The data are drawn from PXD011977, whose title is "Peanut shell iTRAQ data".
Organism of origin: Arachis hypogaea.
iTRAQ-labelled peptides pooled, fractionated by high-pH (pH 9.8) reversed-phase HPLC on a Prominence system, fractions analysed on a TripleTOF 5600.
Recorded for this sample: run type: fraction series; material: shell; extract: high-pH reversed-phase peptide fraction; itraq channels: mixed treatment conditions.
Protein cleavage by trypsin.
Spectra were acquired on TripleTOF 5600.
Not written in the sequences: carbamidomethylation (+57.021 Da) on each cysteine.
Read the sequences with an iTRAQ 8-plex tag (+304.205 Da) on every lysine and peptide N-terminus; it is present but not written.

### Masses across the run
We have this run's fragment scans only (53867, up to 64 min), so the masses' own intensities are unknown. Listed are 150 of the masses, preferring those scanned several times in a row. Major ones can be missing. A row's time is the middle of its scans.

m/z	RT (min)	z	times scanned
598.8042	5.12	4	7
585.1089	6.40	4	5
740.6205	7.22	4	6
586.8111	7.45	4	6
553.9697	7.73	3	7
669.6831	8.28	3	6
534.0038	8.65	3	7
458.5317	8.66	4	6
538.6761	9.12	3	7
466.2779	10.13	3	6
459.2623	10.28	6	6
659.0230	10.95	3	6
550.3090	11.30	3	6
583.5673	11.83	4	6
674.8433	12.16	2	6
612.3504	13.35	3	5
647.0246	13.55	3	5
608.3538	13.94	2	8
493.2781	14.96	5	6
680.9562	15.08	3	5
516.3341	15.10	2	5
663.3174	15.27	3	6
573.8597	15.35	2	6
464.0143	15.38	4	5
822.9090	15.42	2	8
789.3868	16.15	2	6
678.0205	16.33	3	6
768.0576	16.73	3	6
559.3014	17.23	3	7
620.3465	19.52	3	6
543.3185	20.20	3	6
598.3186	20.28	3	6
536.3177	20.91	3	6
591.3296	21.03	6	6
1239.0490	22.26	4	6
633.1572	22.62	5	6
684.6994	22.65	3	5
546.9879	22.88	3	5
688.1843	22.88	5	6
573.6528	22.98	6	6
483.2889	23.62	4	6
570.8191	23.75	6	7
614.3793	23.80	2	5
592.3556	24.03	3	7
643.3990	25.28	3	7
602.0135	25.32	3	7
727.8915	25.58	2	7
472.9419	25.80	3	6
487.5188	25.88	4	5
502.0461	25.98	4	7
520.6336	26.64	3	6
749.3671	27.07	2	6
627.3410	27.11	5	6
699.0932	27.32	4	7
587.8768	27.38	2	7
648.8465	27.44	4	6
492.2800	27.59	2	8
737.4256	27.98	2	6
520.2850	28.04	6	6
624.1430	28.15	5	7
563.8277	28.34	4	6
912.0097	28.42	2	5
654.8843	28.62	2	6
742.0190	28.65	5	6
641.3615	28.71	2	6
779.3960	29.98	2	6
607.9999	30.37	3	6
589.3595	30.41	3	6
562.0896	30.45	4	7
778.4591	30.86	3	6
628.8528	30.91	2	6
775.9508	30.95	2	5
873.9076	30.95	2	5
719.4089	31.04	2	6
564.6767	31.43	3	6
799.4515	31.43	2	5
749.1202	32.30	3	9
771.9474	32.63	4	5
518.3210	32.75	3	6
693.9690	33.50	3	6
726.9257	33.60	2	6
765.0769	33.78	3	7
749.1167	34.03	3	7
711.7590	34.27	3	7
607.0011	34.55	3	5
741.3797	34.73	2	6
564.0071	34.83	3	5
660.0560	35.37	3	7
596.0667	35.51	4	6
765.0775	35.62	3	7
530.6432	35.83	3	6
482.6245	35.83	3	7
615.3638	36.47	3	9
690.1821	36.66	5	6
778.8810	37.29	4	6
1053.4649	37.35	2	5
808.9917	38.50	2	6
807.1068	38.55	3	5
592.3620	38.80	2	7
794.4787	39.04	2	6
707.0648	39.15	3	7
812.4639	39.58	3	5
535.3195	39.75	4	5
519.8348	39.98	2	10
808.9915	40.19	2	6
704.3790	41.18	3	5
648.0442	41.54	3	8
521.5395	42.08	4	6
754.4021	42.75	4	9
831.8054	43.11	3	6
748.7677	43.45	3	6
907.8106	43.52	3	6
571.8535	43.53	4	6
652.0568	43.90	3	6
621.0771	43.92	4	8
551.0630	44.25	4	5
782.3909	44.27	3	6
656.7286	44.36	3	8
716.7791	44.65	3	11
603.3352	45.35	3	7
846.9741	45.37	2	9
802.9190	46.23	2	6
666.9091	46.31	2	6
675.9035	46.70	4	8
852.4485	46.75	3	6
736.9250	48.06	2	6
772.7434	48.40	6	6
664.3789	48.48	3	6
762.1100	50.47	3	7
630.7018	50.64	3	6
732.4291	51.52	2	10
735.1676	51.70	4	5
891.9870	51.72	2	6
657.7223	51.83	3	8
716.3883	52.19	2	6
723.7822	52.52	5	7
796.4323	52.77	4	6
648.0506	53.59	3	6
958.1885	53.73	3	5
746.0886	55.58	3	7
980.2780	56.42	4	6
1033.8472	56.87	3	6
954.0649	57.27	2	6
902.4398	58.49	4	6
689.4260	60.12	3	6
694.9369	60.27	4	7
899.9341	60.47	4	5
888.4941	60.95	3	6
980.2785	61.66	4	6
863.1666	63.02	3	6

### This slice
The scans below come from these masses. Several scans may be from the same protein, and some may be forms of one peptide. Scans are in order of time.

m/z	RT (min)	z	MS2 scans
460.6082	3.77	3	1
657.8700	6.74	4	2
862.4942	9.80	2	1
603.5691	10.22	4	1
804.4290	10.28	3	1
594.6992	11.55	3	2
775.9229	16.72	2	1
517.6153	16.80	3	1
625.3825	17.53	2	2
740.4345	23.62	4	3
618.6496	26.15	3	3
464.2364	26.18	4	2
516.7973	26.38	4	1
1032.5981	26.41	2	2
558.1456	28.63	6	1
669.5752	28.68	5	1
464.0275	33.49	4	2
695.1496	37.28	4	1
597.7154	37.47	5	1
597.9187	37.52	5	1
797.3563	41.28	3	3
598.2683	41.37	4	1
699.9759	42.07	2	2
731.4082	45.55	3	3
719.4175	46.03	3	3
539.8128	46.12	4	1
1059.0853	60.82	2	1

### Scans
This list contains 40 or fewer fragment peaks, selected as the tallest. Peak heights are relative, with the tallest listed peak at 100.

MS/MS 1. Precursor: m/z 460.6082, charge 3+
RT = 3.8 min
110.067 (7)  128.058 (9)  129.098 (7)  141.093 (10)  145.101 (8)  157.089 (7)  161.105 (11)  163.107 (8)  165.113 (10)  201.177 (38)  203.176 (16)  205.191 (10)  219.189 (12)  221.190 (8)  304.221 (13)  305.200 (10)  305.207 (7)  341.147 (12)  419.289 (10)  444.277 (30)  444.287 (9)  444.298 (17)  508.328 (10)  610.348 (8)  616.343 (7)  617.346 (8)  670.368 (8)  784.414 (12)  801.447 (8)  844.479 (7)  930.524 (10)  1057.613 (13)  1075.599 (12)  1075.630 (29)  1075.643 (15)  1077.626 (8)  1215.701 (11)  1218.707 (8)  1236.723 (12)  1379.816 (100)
Ion assignments: b(4) 801.45, b(4)-NH3 784.41, prec 1379.82
Possible peptides:
1. RPENAGK [60%]

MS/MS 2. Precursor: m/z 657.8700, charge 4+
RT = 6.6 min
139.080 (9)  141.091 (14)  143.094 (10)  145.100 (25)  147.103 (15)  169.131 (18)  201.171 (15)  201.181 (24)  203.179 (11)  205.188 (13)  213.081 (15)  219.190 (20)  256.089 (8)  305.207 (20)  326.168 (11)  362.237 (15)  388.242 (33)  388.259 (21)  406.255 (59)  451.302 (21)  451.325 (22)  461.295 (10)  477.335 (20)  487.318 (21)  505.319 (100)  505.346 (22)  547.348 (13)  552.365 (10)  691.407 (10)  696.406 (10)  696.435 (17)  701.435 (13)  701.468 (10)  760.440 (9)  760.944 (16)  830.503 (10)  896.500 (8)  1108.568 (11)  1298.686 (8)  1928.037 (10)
Ion assignments: y(1) 451.33, y(2) 552.37, y(4) 696.41, y(6) 896.50, y(8) 1108.57, y(13) 1928.04, b(1) 406.26, b(2) 505.32, b(5) 830.50, b(9)++ 760.94, b(2)-H2O 487.32, a(2) 477.34, PVE internal 326.17, NK internal 547.35
Possible peptides:
1. TVPVEGSNKPDAEGSTK [98%]

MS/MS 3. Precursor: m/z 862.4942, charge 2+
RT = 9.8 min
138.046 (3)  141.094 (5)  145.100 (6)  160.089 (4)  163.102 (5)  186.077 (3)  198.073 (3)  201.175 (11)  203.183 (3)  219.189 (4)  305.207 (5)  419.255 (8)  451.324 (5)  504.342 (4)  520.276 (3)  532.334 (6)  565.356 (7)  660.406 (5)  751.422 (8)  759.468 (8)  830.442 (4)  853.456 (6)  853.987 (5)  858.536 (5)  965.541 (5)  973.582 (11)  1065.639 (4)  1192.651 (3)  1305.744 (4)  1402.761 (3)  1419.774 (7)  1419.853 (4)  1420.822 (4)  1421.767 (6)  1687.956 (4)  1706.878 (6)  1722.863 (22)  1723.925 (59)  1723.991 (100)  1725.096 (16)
Ion assignments: y(1) 451.32, y(2) 565.36, y(4) 751.42, y(8) 1192.65, y(9) 1305.74, b(1) 419.26, b(2) 532.33, b(3) 660.41, b(4) 759.47, b(5) 858.54, a(2) 504.34, prec-NH3++ 853.99, prec 1723.99
Possible peptides:
1. NIQVVDGENK [99%]

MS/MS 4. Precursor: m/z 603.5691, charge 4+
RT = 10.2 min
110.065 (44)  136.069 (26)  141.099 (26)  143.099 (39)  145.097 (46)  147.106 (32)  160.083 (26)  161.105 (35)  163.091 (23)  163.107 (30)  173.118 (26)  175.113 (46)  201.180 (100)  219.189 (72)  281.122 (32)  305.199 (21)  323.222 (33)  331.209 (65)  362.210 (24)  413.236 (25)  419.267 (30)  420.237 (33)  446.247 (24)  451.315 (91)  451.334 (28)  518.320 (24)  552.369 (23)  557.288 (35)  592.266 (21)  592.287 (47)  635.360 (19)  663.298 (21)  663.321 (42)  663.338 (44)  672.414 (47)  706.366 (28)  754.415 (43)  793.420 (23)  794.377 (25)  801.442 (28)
Ion assignments: y(1) 451.32, y(4) 754.42, b(4) 706.37
Possible peptides:
1. GTENSLEVPSNPQSSEK [60%]

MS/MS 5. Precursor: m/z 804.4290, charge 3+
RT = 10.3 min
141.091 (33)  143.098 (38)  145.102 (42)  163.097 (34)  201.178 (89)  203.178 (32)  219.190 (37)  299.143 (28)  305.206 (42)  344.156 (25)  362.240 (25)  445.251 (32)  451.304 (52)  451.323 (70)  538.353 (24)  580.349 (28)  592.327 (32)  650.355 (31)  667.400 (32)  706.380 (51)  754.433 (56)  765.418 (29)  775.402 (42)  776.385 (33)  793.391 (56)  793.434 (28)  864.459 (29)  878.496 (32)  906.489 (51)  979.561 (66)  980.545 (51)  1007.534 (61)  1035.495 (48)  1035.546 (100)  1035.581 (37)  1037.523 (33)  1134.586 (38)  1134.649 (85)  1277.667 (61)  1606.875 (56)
Ion assignments: y(1) 451.32, y(3) 667.40, y(4) 754.43, y(6) 979.56, y(9) 1277.67, b(1) 362.24, b(3) 592.33, b(4) 706.38, b(5) 793.39, b(6) 906.49, b(7) 1035.55, b(8) 1134.59, y(3)-NH3 650.36, y(5)-H2O 864.46, b(5)-H2O 775.40, b(5)-NH3 776.39, a(6) 878.50
Possible peptides:
1. GTENSLEVPSNPQSSEK [99%]

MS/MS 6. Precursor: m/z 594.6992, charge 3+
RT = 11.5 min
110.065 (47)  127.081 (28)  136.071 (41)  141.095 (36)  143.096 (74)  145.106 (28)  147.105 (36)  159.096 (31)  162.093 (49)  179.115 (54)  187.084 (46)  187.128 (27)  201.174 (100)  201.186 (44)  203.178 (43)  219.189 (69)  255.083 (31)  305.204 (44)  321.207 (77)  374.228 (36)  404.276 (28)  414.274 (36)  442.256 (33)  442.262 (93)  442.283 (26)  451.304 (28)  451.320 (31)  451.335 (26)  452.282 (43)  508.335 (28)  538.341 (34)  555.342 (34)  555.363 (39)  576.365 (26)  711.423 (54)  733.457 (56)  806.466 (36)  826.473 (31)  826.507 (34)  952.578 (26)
Ion assignments: y(1) 451.32, y(2) 508.34, y(5) 733.46, b(2) 555.36, b(7) 952.58, a(1) 414.27
Possible peptides:
1. HIVGLAGPPGAGK [60%]

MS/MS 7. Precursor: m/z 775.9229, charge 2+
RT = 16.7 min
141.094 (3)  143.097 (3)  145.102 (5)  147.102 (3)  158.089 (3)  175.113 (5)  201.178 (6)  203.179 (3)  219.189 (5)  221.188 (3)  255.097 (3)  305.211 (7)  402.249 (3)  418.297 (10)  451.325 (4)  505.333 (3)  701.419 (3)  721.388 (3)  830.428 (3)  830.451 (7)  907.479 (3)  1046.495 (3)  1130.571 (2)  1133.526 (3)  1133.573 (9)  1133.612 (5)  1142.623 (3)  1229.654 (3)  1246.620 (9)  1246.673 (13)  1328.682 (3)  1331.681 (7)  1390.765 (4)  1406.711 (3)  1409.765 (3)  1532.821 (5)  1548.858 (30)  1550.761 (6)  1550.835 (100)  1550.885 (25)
Ion assignments: y(3) 402.25, y(7) 830.43, y(9) 1046.50, y(10) 1133.53, b(1) 418.30, b(2) 505.33, b(6) 907.48, y(1)-NH3 158.09, prec 1550.84, whole tag 305.21
Possible peptides:
1. LSTDEGLEINR [90%]

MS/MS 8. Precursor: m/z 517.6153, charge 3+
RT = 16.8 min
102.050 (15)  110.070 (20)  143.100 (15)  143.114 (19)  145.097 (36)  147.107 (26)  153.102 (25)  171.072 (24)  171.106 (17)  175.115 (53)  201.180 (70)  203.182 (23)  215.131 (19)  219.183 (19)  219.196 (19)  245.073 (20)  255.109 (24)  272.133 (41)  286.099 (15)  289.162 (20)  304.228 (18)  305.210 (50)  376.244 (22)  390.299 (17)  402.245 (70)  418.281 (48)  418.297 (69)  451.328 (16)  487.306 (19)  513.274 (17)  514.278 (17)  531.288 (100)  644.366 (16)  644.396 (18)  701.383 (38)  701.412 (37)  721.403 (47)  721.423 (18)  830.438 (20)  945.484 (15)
Same neutral mass as scan 7, in a different charge state and at about the same time. The peaks in common include that scan's b(1), y(3) and y(7).
Ion assignments: y(2) 289.16, y(3) 402.25, y(4) 531.29, y(5) 644.37, y(7) 830.44, b(1) 418.30, b(4) 721.40, y(2)-NH3 272.13, y(4)-H2O 513.27, a(1) 390.30, whole tag 305.21
Possible peptides:
1. LSTDEGLEINR [99%]

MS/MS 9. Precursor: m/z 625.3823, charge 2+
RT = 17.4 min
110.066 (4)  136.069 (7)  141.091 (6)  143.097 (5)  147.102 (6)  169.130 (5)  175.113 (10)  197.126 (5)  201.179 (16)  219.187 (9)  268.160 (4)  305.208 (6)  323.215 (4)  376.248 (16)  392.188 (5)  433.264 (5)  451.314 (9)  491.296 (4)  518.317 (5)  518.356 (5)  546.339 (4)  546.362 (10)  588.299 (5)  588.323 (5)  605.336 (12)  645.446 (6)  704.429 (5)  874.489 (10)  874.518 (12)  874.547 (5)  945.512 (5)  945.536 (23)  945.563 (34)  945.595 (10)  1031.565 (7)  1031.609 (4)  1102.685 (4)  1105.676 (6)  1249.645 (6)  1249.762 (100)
Ion assignments: y(5) 605.34, y(8) 874.52, b(1) 376.25, b(2) 433.26, b(3) 546.36, y(3)-NH3 392.19, y(5)-NH3 588.32, a(3) 518.36
Possible peptides:
1. AGIVPVSFR [60%]

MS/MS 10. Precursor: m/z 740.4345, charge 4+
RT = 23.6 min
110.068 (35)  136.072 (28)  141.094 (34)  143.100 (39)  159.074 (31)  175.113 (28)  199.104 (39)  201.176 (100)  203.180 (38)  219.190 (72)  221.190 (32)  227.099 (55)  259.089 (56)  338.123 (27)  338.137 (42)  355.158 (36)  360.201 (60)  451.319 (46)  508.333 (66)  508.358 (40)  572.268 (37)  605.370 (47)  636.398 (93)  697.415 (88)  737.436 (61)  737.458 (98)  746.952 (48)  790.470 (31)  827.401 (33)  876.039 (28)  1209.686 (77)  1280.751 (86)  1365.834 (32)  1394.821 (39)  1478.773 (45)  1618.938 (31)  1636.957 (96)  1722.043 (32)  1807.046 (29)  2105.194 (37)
Ion assignments: y(1) 451.32, y(2) 508.33, y(4) 636.40, y(5) 737.44, b(7) 1209.69, b(8) 1280.75, b(9)++ 697.42, b(10)++ 746.95, b(11)++ 790.47, b(12) 1636.96, b(14) 1807.05, b(12)-H2O 1618.94, b(18)-H2O 2105.19
Possible peptides:
1. GSGGKVDALVSGIGTGGTVTGAGK [90%]

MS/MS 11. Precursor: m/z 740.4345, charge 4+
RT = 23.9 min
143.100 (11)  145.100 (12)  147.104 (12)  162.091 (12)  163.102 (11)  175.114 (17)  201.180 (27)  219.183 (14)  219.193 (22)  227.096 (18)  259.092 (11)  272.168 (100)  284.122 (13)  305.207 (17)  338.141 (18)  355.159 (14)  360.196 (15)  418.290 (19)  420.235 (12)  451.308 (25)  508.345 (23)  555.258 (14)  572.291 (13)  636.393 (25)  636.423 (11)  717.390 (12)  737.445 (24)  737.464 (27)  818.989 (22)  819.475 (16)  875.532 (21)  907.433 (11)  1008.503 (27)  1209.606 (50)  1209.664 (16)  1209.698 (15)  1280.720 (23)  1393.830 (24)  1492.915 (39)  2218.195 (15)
Same precursor as scan 10 and at about the same time. Shared peaks include scan 10's b(7), y(2), y(4) and y(5).
Ion assignments: y(2) 508.35, y(4) 636.39, y(5) 737.45, y(11) 1209.66, b(7) 1209.70, b(8) 1280.72, b(9) 1393.83, b(10) 1492.92, b(12)++ 818.99, b(13)++ 875.53, y(6)-NH3 819.48
Possible peptides:
1. GSGGKVDALVSGIGTGGTVTGAGK [90%]

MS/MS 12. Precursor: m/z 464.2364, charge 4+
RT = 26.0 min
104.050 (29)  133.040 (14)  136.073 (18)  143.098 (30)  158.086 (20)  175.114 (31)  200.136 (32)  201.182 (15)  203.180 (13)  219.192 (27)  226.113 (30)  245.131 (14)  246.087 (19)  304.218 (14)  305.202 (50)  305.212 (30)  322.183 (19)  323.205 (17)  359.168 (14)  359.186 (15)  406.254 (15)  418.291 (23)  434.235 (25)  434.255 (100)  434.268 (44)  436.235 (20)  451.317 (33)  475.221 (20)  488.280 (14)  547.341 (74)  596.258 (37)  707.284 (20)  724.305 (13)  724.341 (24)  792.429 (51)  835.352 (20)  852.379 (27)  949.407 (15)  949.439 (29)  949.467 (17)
Ion assignments: y(2) 322.18, y(3) 436.24, y(4) 596.26, y(5) 724.31, y(6) 852.38, y(7) 949.44, y(7)++ 475.22, b(1) 434.26, b(2) 547.34, b(4) 792.43, y(5)-NH3 707.28, y(6)-NH3 835.35, a(1) 406.25, LM internal 245.13, whole tag 305.21
Possible peptides:
1. ELMNLPQQCNFR [99%]

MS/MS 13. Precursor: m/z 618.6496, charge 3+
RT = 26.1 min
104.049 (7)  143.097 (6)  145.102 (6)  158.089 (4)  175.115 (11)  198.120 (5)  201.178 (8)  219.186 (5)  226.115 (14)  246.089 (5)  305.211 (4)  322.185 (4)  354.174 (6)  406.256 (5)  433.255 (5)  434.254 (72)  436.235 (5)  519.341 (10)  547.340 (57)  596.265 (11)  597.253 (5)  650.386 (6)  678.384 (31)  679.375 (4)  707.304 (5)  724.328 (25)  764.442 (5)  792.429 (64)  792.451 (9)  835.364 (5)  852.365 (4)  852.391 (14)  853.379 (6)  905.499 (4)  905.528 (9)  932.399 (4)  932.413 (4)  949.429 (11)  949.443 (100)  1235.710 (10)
The same neutral mass as scan 12, in a different charge state and at about the same time. Shared peaks include scan 12's b(1), b(2), b(4), y(2), y(3), y(4), y(6) and y(7).
Ion assignments: y(2) 322.19, y(3) 436.24, y(4) 596.27, y(5) 724.33, y(6) 852.37, y(7) 949.43, b(1) 434.25, b(2) 547.34, b(3) 678.38, b(4) 792.43, b(5) 905.50, y(5)-NH3 707.30, y(6)-NH3 835.36, y(7)-NH3 932.40, a(1) 406.26, a(2) 519.34, a(3) 650.39, MN internal 246.09, whole tag 305.21
Possible peptides:
1. ELMNLPQQCNFR [99%]

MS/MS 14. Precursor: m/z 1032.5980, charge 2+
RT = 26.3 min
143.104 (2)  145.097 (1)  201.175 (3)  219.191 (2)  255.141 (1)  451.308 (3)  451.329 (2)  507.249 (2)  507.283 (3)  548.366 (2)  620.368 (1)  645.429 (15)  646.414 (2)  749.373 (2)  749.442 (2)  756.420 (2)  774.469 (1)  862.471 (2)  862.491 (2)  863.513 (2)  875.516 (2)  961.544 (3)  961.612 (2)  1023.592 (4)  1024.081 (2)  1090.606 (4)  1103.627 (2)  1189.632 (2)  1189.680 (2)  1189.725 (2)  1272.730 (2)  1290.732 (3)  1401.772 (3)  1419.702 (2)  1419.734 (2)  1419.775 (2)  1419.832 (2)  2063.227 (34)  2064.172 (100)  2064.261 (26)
Ion assignments: y(1) 451.33, y(2) 548.37, y(3) 645.43, y(4) 774.47, y(5) 875.52, y(7) 1103.63, b(2) 507.28, b(3) 620.37, b(5) 862.49, b(6) 961.54, b(7) 1090.61, b(8) 1189.68, b(9) 1290.73, b(10) 1419.73, b(9)-H2O 1272.73, b(10)-H2O 1401.77, prec-H2O++ 1023.59, prec-NH3++ 1024.08, prec 2064.17
Possible peptides:
1. SDLEIVEVTEPPK [99%]

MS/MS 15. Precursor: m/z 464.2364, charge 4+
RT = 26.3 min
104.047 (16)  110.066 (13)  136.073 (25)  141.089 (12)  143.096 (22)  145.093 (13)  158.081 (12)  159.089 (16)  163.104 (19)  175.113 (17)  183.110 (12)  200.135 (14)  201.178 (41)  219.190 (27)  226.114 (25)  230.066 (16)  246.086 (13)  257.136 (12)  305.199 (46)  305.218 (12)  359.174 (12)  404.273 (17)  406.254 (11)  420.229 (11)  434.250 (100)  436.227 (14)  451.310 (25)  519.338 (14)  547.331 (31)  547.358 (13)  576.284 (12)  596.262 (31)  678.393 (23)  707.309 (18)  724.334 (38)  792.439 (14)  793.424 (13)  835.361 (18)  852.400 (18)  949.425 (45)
The same precursor as scan 12 and at about the same time. The peaks in common include that scan's b(1), b(2), y(3), y(4) and y(7).
Ion assignments: y(3) 436.23, y(4) 596.26, y(5) 724.33, y(7) 949.43, b(1) 434.25, b(2) 547.33, b(3) 678.39, y(6)-NH3 835.36, a(1) 406.25, a(2) 519.34, LMN internal 359.17
Possible peptides:
1. ELMNLPQQCNFR [99%]

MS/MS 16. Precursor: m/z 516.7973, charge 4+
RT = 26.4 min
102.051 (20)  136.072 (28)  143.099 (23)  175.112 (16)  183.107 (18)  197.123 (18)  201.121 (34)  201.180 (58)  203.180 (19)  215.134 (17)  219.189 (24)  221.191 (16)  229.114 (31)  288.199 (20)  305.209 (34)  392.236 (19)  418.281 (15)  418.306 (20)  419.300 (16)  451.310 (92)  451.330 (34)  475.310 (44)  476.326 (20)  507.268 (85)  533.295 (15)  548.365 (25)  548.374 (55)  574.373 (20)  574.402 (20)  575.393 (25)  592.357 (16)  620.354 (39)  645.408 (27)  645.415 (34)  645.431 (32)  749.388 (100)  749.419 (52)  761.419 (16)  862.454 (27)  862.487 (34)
The same neutral mass as scan 14, in a different charge state and at about the same time. Recurring here: that scan's b(3), b(5), y(2) and y(3).
Ion assignments: y(1) 451.31, y(2) 548.37, y(3) 645.43, b(2) 507.27, b(3) 620.35, b(4) 749.39, b(5) 862.49, a(3) 592.36
Possible peptides:
1. SDLEIVEVTEPPK [99%]

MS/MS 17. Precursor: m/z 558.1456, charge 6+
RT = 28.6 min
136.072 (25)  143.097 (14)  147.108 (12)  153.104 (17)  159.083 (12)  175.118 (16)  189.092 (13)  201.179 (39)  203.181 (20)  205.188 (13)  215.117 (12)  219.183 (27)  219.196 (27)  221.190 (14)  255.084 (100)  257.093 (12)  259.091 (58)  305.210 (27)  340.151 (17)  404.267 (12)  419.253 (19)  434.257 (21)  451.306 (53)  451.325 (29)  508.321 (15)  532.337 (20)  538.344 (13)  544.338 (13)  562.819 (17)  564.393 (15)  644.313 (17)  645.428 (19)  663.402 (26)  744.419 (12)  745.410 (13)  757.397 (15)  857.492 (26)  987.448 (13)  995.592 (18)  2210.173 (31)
Ion assignments: y(1) 451.33, y(2) 564.39, b(1) 434.26, b(3) 995.59, b(4)++ 562.82, b(14) 2210.17, whole tag 305.21
Possible peptides:
1. EKEEVTVDREVDDGIETVQLK [90%]

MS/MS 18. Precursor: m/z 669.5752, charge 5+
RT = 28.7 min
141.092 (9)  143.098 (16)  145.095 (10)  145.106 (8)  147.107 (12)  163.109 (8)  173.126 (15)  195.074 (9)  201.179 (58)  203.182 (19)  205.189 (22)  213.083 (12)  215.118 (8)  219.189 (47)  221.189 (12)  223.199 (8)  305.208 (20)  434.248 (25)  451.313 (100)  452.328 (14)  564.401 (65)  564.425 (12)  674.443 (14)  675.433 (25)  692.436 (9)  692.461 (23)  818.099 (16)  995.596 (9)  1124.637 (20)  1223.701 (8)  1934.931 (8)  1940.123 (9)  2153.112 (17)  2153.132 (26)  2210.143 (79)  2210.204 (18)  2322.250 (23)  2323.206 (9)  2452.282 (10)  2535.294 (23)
Same neutral mass as scan 17, in a different charge state and at about the same time. The peaks in common include scan 17's b(1), b(3), b(14), y(1) and y(2).
Ion assignments: y(1) 451.31, y(2) 564.40, y(3) 692.46, b(1) 434.25, b(3) 995.60, b(4) 1124.64, b(5) 1223.70, b(13) 2153.11, b(14) 2210.14, b(15) 2323.21, b(16) 2452.28, b(16)+++ 818.10, y(3)-H2O 674.44, y(3)-NH3 675.43, b(17)-H2O 2535.29
Possible peptides:
1. EKEEVTVDREVDDGIETVQLK [99%]

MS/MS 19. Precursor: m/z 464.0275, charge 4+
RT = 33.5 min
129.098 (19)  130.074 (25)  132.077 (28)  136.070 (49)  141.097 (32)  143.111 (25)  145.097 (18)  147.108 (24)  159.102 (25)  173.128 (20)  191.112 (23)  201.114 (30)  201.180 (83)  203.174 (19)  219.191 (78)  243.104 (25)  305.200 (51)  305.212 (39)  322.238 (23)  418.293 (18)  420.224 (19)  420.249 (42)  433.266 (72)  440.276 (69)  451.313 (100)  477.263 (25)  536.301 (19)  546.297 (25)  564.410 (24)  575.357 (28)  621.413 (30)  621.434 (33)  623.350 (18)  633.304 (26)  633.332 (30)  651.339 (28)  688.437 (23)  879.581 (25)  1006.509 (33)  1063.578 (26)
Ion assignments: y(1) 451.31, y(2) 564.41, y(3) 621.43, b(2) 477.26, b(7) 1006.51, b(4)-H2O 633.30, a(3) 536.30, whole tag 305.21
Possible peptides:
1. DGSSINQLLGIK [90%]

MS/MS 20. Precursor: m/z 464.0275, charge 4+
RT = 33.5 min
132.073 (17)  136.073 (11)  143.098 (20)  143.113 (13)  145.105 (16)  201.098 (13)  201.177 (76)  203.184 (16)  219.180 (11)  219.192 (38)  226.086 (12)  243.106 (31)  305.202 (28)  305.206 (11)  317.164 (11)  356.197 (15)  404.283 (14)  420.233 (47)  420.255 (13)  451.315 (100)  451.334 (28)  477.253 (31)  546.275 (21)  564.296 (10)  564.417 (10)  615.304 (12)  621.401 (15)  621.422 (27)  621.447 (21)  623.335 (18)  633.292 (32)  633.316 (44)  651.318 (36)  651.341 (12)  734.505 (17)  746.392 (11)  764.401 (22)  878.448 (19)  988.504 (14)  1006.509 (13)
The same precursor as scan 19 and at about the same time. Recurring here: scan 19's b(2), b(7), y(1) and y(3).
Ion assignments: y(1) 451.32, y(3) 621.42, y(4) 734.51, b(1) 420.23, b(2) 477.25, b(3) 564.30, b(4) 651.32, b(5) 764.40, b(6) 878.45, b(7) 1006.51, b(3)-H2O 546.28, b(4)-H2O 633.32, b(5)-H2O 746.39, b(7)-H2O 988.50, NQ internal 243.11
Possible peptides:
1. DGSSINQLLGIK [99%]

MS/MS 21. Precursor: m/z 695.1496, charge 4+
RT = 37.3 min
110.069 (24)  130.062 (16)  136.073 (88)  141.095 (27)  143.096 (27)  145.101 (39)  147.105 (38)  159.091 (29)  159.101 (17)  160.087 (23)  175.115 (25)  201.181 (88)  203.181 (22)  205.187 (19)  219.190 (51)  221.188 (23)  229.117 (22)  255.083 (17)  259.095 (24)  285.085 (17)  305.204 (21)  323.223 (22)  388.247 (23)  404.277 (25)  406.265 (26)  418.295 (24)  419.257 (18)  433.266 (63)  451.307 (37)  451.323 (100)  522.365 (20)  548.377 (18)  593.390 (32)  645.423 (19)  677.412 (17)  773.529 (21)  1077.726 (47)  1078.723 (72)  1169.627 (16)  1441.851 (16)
Ion assignments: y(1) 451.32, y(2) 522.37, b(1) 406.27, b(10) 1441.85
Possible peptides:
1. TPLVYLN(deam)HVVDGCVAQIAAK [30%]
2. TPLVYLNHVVDGCVAQIAAK isolated at M+1 [20%]
Deamidation and a 13C precursor both add about 1 Da.

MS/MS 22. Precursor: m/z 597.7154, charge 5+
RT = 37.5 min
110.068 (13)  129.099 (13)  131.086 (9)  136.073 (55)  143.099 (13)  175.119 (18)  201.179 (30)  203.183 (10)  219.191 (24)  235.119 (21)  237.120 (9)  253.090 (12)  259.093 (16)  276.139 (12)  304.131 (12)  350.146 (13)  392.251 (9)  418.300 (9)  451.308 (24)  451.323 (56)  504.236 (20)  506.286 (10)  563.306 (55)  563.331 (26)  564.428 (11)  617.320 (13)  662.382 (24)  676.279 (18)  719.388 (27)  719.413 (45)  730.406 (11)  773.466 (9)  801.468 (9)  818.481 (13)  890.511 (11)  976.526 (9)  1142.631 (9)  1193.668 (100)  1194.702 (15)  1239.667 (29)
Ion assignments: y(1) 451.32, y(6) 890.51, y(8) 1142.63, y(9) 1239.67, b(1) 392.25, b(3) 506.29, b(4) 563.31, b(5) 662.38, b(6) 719.39, b(7) 818.48, b(9) 976.53, y(4)-NH3 719.41, PH internal 235.12, PHD internal 350.15, imm H 110.07, imm Y 136.07
Possible peptides:
1. SGGGVGVGTYLSGFAMPHDGPGDLK [90%]

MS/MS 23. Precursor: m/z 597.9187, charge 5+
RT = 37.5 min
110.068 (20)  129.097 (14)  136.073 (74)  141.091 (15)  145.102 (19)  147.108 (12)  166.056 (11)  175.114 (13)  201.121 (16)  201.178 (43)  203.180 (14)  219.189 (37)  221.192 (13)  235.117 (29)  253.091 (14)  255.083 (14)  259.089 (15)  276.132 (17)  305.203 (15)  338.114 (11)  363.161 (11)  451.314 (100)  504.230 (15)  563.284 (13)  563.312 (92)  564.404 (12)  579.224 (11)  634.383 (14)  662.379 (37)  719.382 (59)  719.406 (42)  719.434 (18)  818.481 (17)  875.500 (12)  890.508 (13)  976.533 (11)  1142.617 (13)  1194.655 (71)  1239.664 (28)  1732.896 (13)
Ion assignments: y(1) 451.31, y(2) 564.40, y(6) 890.51, y(8) 1142.62, y(9) 1239.66, y(14) 1732.90, b(4) 563.31, b(5) 662.38, b(6) 719.41, b(7) 818.48, b(8) 875.50, b(9) 976.53, y(4)-NH3 719.43, a(5) 634.38, imm Y 136.07
Possible peptides:
1. SGGGVGVGTYLSGFAMPHDGPGDLK isolated at M+1 [99%]

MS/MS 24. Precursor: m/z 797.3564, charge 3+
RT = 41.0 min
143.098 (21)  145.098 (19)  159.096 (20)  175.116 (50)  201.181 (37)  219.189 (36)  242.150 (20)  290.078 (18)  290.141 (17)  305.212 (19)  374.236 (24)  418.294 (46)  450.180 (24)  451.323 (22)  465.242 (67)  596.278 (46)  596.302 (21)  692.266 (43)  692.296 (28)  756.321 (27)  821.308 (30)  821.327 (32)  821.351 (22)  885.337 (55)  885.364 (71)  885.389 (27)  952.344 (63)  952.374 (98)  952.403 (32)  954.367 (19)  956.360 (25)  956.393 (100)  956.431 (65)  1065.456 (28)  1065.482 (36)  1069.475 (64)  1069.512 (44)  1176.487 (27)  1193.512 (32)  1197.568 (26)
Ion assignments: y(1) 175.12, y(2) 290.14, y(3) 450.18, y(5) 692.27, y(6) 821.33, y(7) 952.37, y(8) 1065.46, y(9) 1193.51, b(1) 465.24, b(2) 596.28, b(3) 756.32, b(4) 885.36, b(5) 956.39, b(6) 1069.48, y(9)-NH3 1176.49, LQ internal 242.15, whole tag 305.21
Possible peptides:
1. CMCEALQQIMENQCDR [99%]

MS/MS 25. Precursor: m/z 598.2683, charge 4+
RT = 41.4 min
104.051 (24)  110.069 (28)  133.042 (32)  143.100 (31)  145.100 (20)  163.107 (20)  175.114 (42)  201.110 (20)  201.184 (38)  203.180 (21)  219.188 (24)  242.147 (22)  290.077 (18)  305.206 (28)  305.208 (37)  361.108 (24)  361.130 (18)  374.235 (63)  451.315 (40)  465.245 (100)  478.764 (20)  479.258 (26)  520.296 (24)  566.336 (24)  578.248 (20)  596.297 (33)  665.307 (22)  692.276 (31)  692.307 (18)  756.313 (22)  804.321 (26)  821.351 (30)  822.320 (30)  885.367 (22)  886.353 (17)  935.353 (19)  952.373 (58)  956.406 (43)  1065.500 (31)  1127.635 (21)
The same neutral mass as scan 24, at another charge and at about the same time. The peaks in common include scan 24's b(1), b(3), b(4), b(5), y(5) and y(7).
Ion assignments: y(4) 578.25, y(5) 692.28, y(7) 952.37, b(1) 465.25, b(2) 596.30, b(3) 756.31, b(4) 885.37, b(5) 956.41, y(7)-NH3 935.35, imm M 104.05
Possible peptides:
1. CMCEALQQIMENQCDR [90%]

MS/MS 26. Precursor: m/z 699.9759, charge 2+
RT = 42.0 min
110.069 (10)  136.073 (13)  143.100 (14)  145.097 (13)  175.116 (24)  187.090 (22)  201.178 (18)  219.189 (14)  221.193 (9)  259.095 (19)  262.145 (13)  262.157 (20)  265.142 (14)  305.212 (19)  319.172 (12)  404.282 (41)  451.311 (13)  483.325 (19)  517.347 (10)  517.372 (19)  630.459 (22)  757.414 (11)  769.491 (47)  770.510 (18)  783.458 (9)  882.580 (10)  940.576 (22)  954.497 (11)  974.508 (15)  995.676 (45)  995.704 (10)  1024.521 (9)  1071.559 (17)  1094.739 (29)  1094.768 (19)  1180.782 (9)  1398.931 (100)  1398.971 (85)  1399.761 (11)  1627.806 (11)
Ion assignments: y(1) 175.12, y(7) 769.49, y(8) 882.58, y(9) 995.68, b(1) 404.28, b(2) 517.37, b(3) 630.46, y(4)-NH3 483.33, prec 1398.93, whole tag 305.21
Possible peptides:
1. VLIPATVILR [60%]

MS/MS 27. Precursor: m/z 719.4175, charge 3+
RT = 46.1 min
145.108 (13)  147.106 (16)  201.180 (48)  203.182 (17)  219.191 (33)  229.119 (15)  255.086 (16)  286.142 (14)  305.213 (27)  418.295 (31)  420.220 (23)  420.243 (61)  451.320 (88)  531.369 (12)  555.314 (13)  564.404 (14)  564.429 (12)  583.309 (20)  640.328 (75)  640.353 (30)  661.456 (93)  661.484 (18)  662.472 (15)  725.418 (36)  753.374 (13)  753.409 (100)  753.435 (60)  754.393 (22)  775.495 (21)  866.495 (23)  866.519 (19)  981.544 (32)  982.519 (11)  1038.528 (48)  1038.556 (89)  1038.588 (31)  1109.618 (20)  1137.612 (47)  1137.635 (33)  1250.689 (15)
Ion assignments: y(1) 451.32, y(2) 564.40, y(3) 661.46, y(4) 775.50, b(1) 420.24, b(2) 583.31, b(3) 640.33, b(4) 753.41, b(5) 866.50, b(7) 1038.53, b(8) 1137.61, b(9) 1250.69, a(2) 555.31, a(4) 725.42, a(8) 1109.62, ID internal 229.12, IDG internal 286.14, whole tag 305.21
Possible peptides:
1. DYGLIDGVIMNPLK [50%]
2. DYGLLDGVIMNPLK [50%]
I/L variants: identical fragment masses.

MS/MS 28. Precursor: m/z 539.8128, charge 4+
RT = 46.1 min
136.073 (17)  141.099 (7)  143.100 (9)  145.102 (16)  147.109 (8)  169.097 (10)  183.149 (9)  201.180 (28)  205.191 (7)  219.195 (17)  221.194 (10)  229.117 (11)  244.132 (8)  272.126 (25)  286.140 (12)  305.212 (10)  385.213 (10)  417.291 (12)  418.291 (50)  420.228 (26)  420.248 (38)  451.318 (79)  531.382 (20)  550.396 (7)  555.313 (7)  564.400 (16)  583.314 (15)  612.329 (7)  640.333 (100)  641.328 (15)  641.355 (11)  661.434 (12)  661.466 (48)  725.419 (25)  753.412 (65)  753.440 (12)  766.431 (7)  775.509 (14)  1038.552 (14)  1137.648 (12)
Ion assignments: y(1) 451.32, y(2) 564.40, y(3) 661.47, y(4) 775.51, b(1) 420.25, b(2) 583.31, b(3) 640.33, b(4) 753.41, b(7) 1038.55, a(2) 555.31, a(3) 612.33, a(4) 725.42, DGV internal 272.13, IDGV internal 385.21, imm Y 136.07
Possible peptides:
1. DYGLIDGVIMNPLK [50%]
2. DYGLLDGVIMNPLK [50%]
I/L variants: identical fragment masses.

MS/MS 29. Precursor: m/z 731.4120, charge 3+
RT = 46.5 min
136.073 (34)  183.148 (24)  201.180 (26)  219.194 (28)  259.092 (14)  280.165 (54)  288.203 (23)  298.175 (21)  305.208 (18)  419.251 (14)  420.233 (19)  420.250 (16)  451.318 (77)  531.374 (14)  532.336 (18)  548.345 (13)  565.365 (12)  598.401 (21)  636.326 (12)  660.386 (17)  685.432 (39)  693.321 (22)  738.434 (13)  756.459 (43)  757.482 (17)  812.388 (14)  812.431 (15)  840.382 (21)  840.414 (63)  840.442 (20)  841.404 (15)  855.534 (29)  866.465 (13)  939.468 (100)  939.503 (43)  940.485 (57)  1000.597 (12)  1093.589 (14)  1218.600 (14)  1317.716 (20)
Ion assignments: y(1) 451.32, y(2) 598.40, y(3) 685.43, y(4) 756.46, y(5) 855.53, b(1) 420.23, b(3) 636.33, b(5) 840.41, b(6) 939.47, y(4)-H2O 738.43, b(10)-H2O 1317.72
Possible peptides:
1. DSEGFVPISVVASFK isolated at M+2 [99%]

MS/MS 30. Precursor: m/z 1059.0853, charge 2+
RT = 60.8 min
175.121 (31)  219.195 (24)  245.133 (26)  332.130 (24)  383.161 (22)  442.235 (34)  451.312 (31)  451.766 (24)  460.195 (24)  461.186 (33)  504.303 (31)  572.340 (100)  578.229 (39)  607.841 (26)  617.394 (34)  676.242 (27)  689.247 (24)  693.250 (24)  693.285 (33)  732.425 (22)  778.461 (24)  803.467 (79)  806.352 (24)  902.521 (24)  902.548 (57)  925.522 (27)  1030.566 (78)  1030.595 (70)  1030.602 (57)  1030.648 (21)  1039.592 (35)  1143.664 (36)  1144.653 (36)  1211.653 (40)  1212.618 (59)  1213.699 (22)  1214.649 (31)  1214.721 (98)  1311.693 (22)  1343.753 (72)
Ion assignments: none
Possible peptides: no confident match

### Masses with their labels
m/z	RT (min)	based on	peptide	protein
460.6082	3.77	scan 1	RPENAGK (uncertain)	Cysteine synthase (A0A445BK32), if the peptide is right
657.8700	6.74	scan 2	TVPVEGSNKPDAEGSTK	a variant or close relative of DCD domain-containing protein (A0A444XAE0)
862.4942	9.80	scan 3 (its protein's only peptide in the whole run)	NIQVVDGENK	Neprosin PEP catalytic domain-containing protein (A0A445CF72) (rests on one peptide)
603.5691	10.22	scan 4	GTENSLEVPSNPQSSEK (uncertain)	DCD domain-containing protein (A0A444XAE0), if the peptide is right
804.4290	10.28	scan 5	GTENSLEVPSNPQSSEK	DCD domain-containing protein (A0A444XAE0)
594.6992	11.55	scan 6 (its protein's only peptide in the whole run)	HIVGLAGPPGAGK (uncertain)	Amino acid transporter transmembrane domain-containing protein (A0A444YGH6), if the peptide is right (rests on one peptide)
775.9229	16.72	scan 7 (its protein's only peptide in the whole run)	LSTDEGLEINR	FATA (rests on one peptide)
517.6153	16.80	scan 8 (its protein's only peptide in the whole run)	LSTDEGLEINR	FATA (rests on one peptide)
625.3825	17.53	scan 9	AGIVPVSFR (uncertain)	-
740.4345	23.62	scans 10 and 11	GSGGKVDALVSGIGTGGTVTGAGK	Cysteine synthase (A0A445BK32)
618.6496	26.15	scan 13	ELMNLPQQCNFR	Conglutin (Q647G9)
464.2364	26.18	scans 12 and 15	ELMNLPQQCNFR	Conglutin (Q647G9)
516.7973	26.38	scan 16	SDLEIVEVTEPPK	Electron transfer flavoprotein alpha/beta-subunit N-terminal domain-containing protein (A0A444XQN2)
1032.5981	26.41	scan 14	SDLEIVEVTEPPK	Electron transfer flavoprotein alpha/beta-subunit N-terminal domain-containing protein (A0A444XQN2)
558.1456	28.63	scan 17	EKEEVTVDREVDDGIETVQLK	Electron transfer flavoprotein alpha/beta-subunit N-terminal domain-containing protein (A0A444XQN2)
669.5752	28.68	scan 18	EKEEVTVDREVDDGIETVQLK	Electron transfer flavoprotein alpha/beta-subunit N-terminal domain-containing protein (A0A444XQN2)
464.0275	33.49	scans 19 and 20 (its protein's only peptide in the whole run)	DGSSINQLLGIK	Uncharacterized protein (A0A445CCY4) (rests on one peptide)
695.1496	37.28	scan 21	TPLVYLN(deam)HVVDGCVAQIAAK (only a guess)	Cysteine synthase (A0A445BK32), if the peptide is right
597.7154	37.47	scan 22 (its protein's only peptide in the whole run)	SGGGVGVGTYLSGFAMPHDGPGDLK	HpcH/HpaI aldolase/citrate lyase domain-containing protein (A0A444XA21) (rests on one peptide)
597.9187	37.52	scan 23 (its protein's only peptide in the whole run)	SGGGVGVGTYLSGFAMPHDGPGDLK isolated at M+1	HpcH/HpaI aldolase/citrate lyase domain-containing protein (A0A444XA21) (rests on one peptide)
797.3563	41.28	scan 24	CMCEALQQIMENQCDR	Conglutin (Q647G9)
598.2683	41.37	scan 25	CMCEALQQIMENQCDR	Conglutin (Q647G9)
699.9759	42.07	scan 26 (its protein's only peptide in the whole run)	VLIPATVILR (uncertain)	RRM domain-containing protein (A0A444XNT7), if the peptide is right (rests on one peptide)
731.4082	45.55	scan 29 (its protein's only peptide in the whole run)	DSEGFVPISVVASFK isolated at M+2	HTH La-type RNA-binding domain-containing protein (A0A444YLL4) (rests on one peptide)
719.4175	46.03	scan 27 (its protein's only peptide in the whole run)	DYGLIDGVIMNPLK (I or L uncertain)	ATP-dependent Clp protease proteolytic subunit (A0A6B9V8I4) (rests on one peptide)
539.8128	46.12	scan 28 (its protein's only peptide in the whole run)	DYGLIDGVIMNPLK (I or L uncertain)	ATP-dependent Clp protease proteolytic subunit (A0A6B9V8I4) (rests on one peptide)
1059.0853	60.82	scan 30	unknown	-

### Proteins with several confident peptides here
- Scans 2 and 5: 2 peptides of DCD domain-containing protein (Ahy_B10g106297, A0A444XAE0) or of its close relatives. Scan 4 may belong here too.
- Scans 12, 13, 15, 24 and 25: 2 peptides of Conglutin (Q647G9). These scans cover residues 92-107 and 120-131 of its 145 residues.
- Scans 14, 16, 17 and 18: 2 peptides of Electron transfer flavoprotein alpha/beta-subunit N-terminal domain-containing protein (Ahy_B09g098079, A0A444XQN2). These scans cover residues 217-237 and 281-293 of its 317 residues.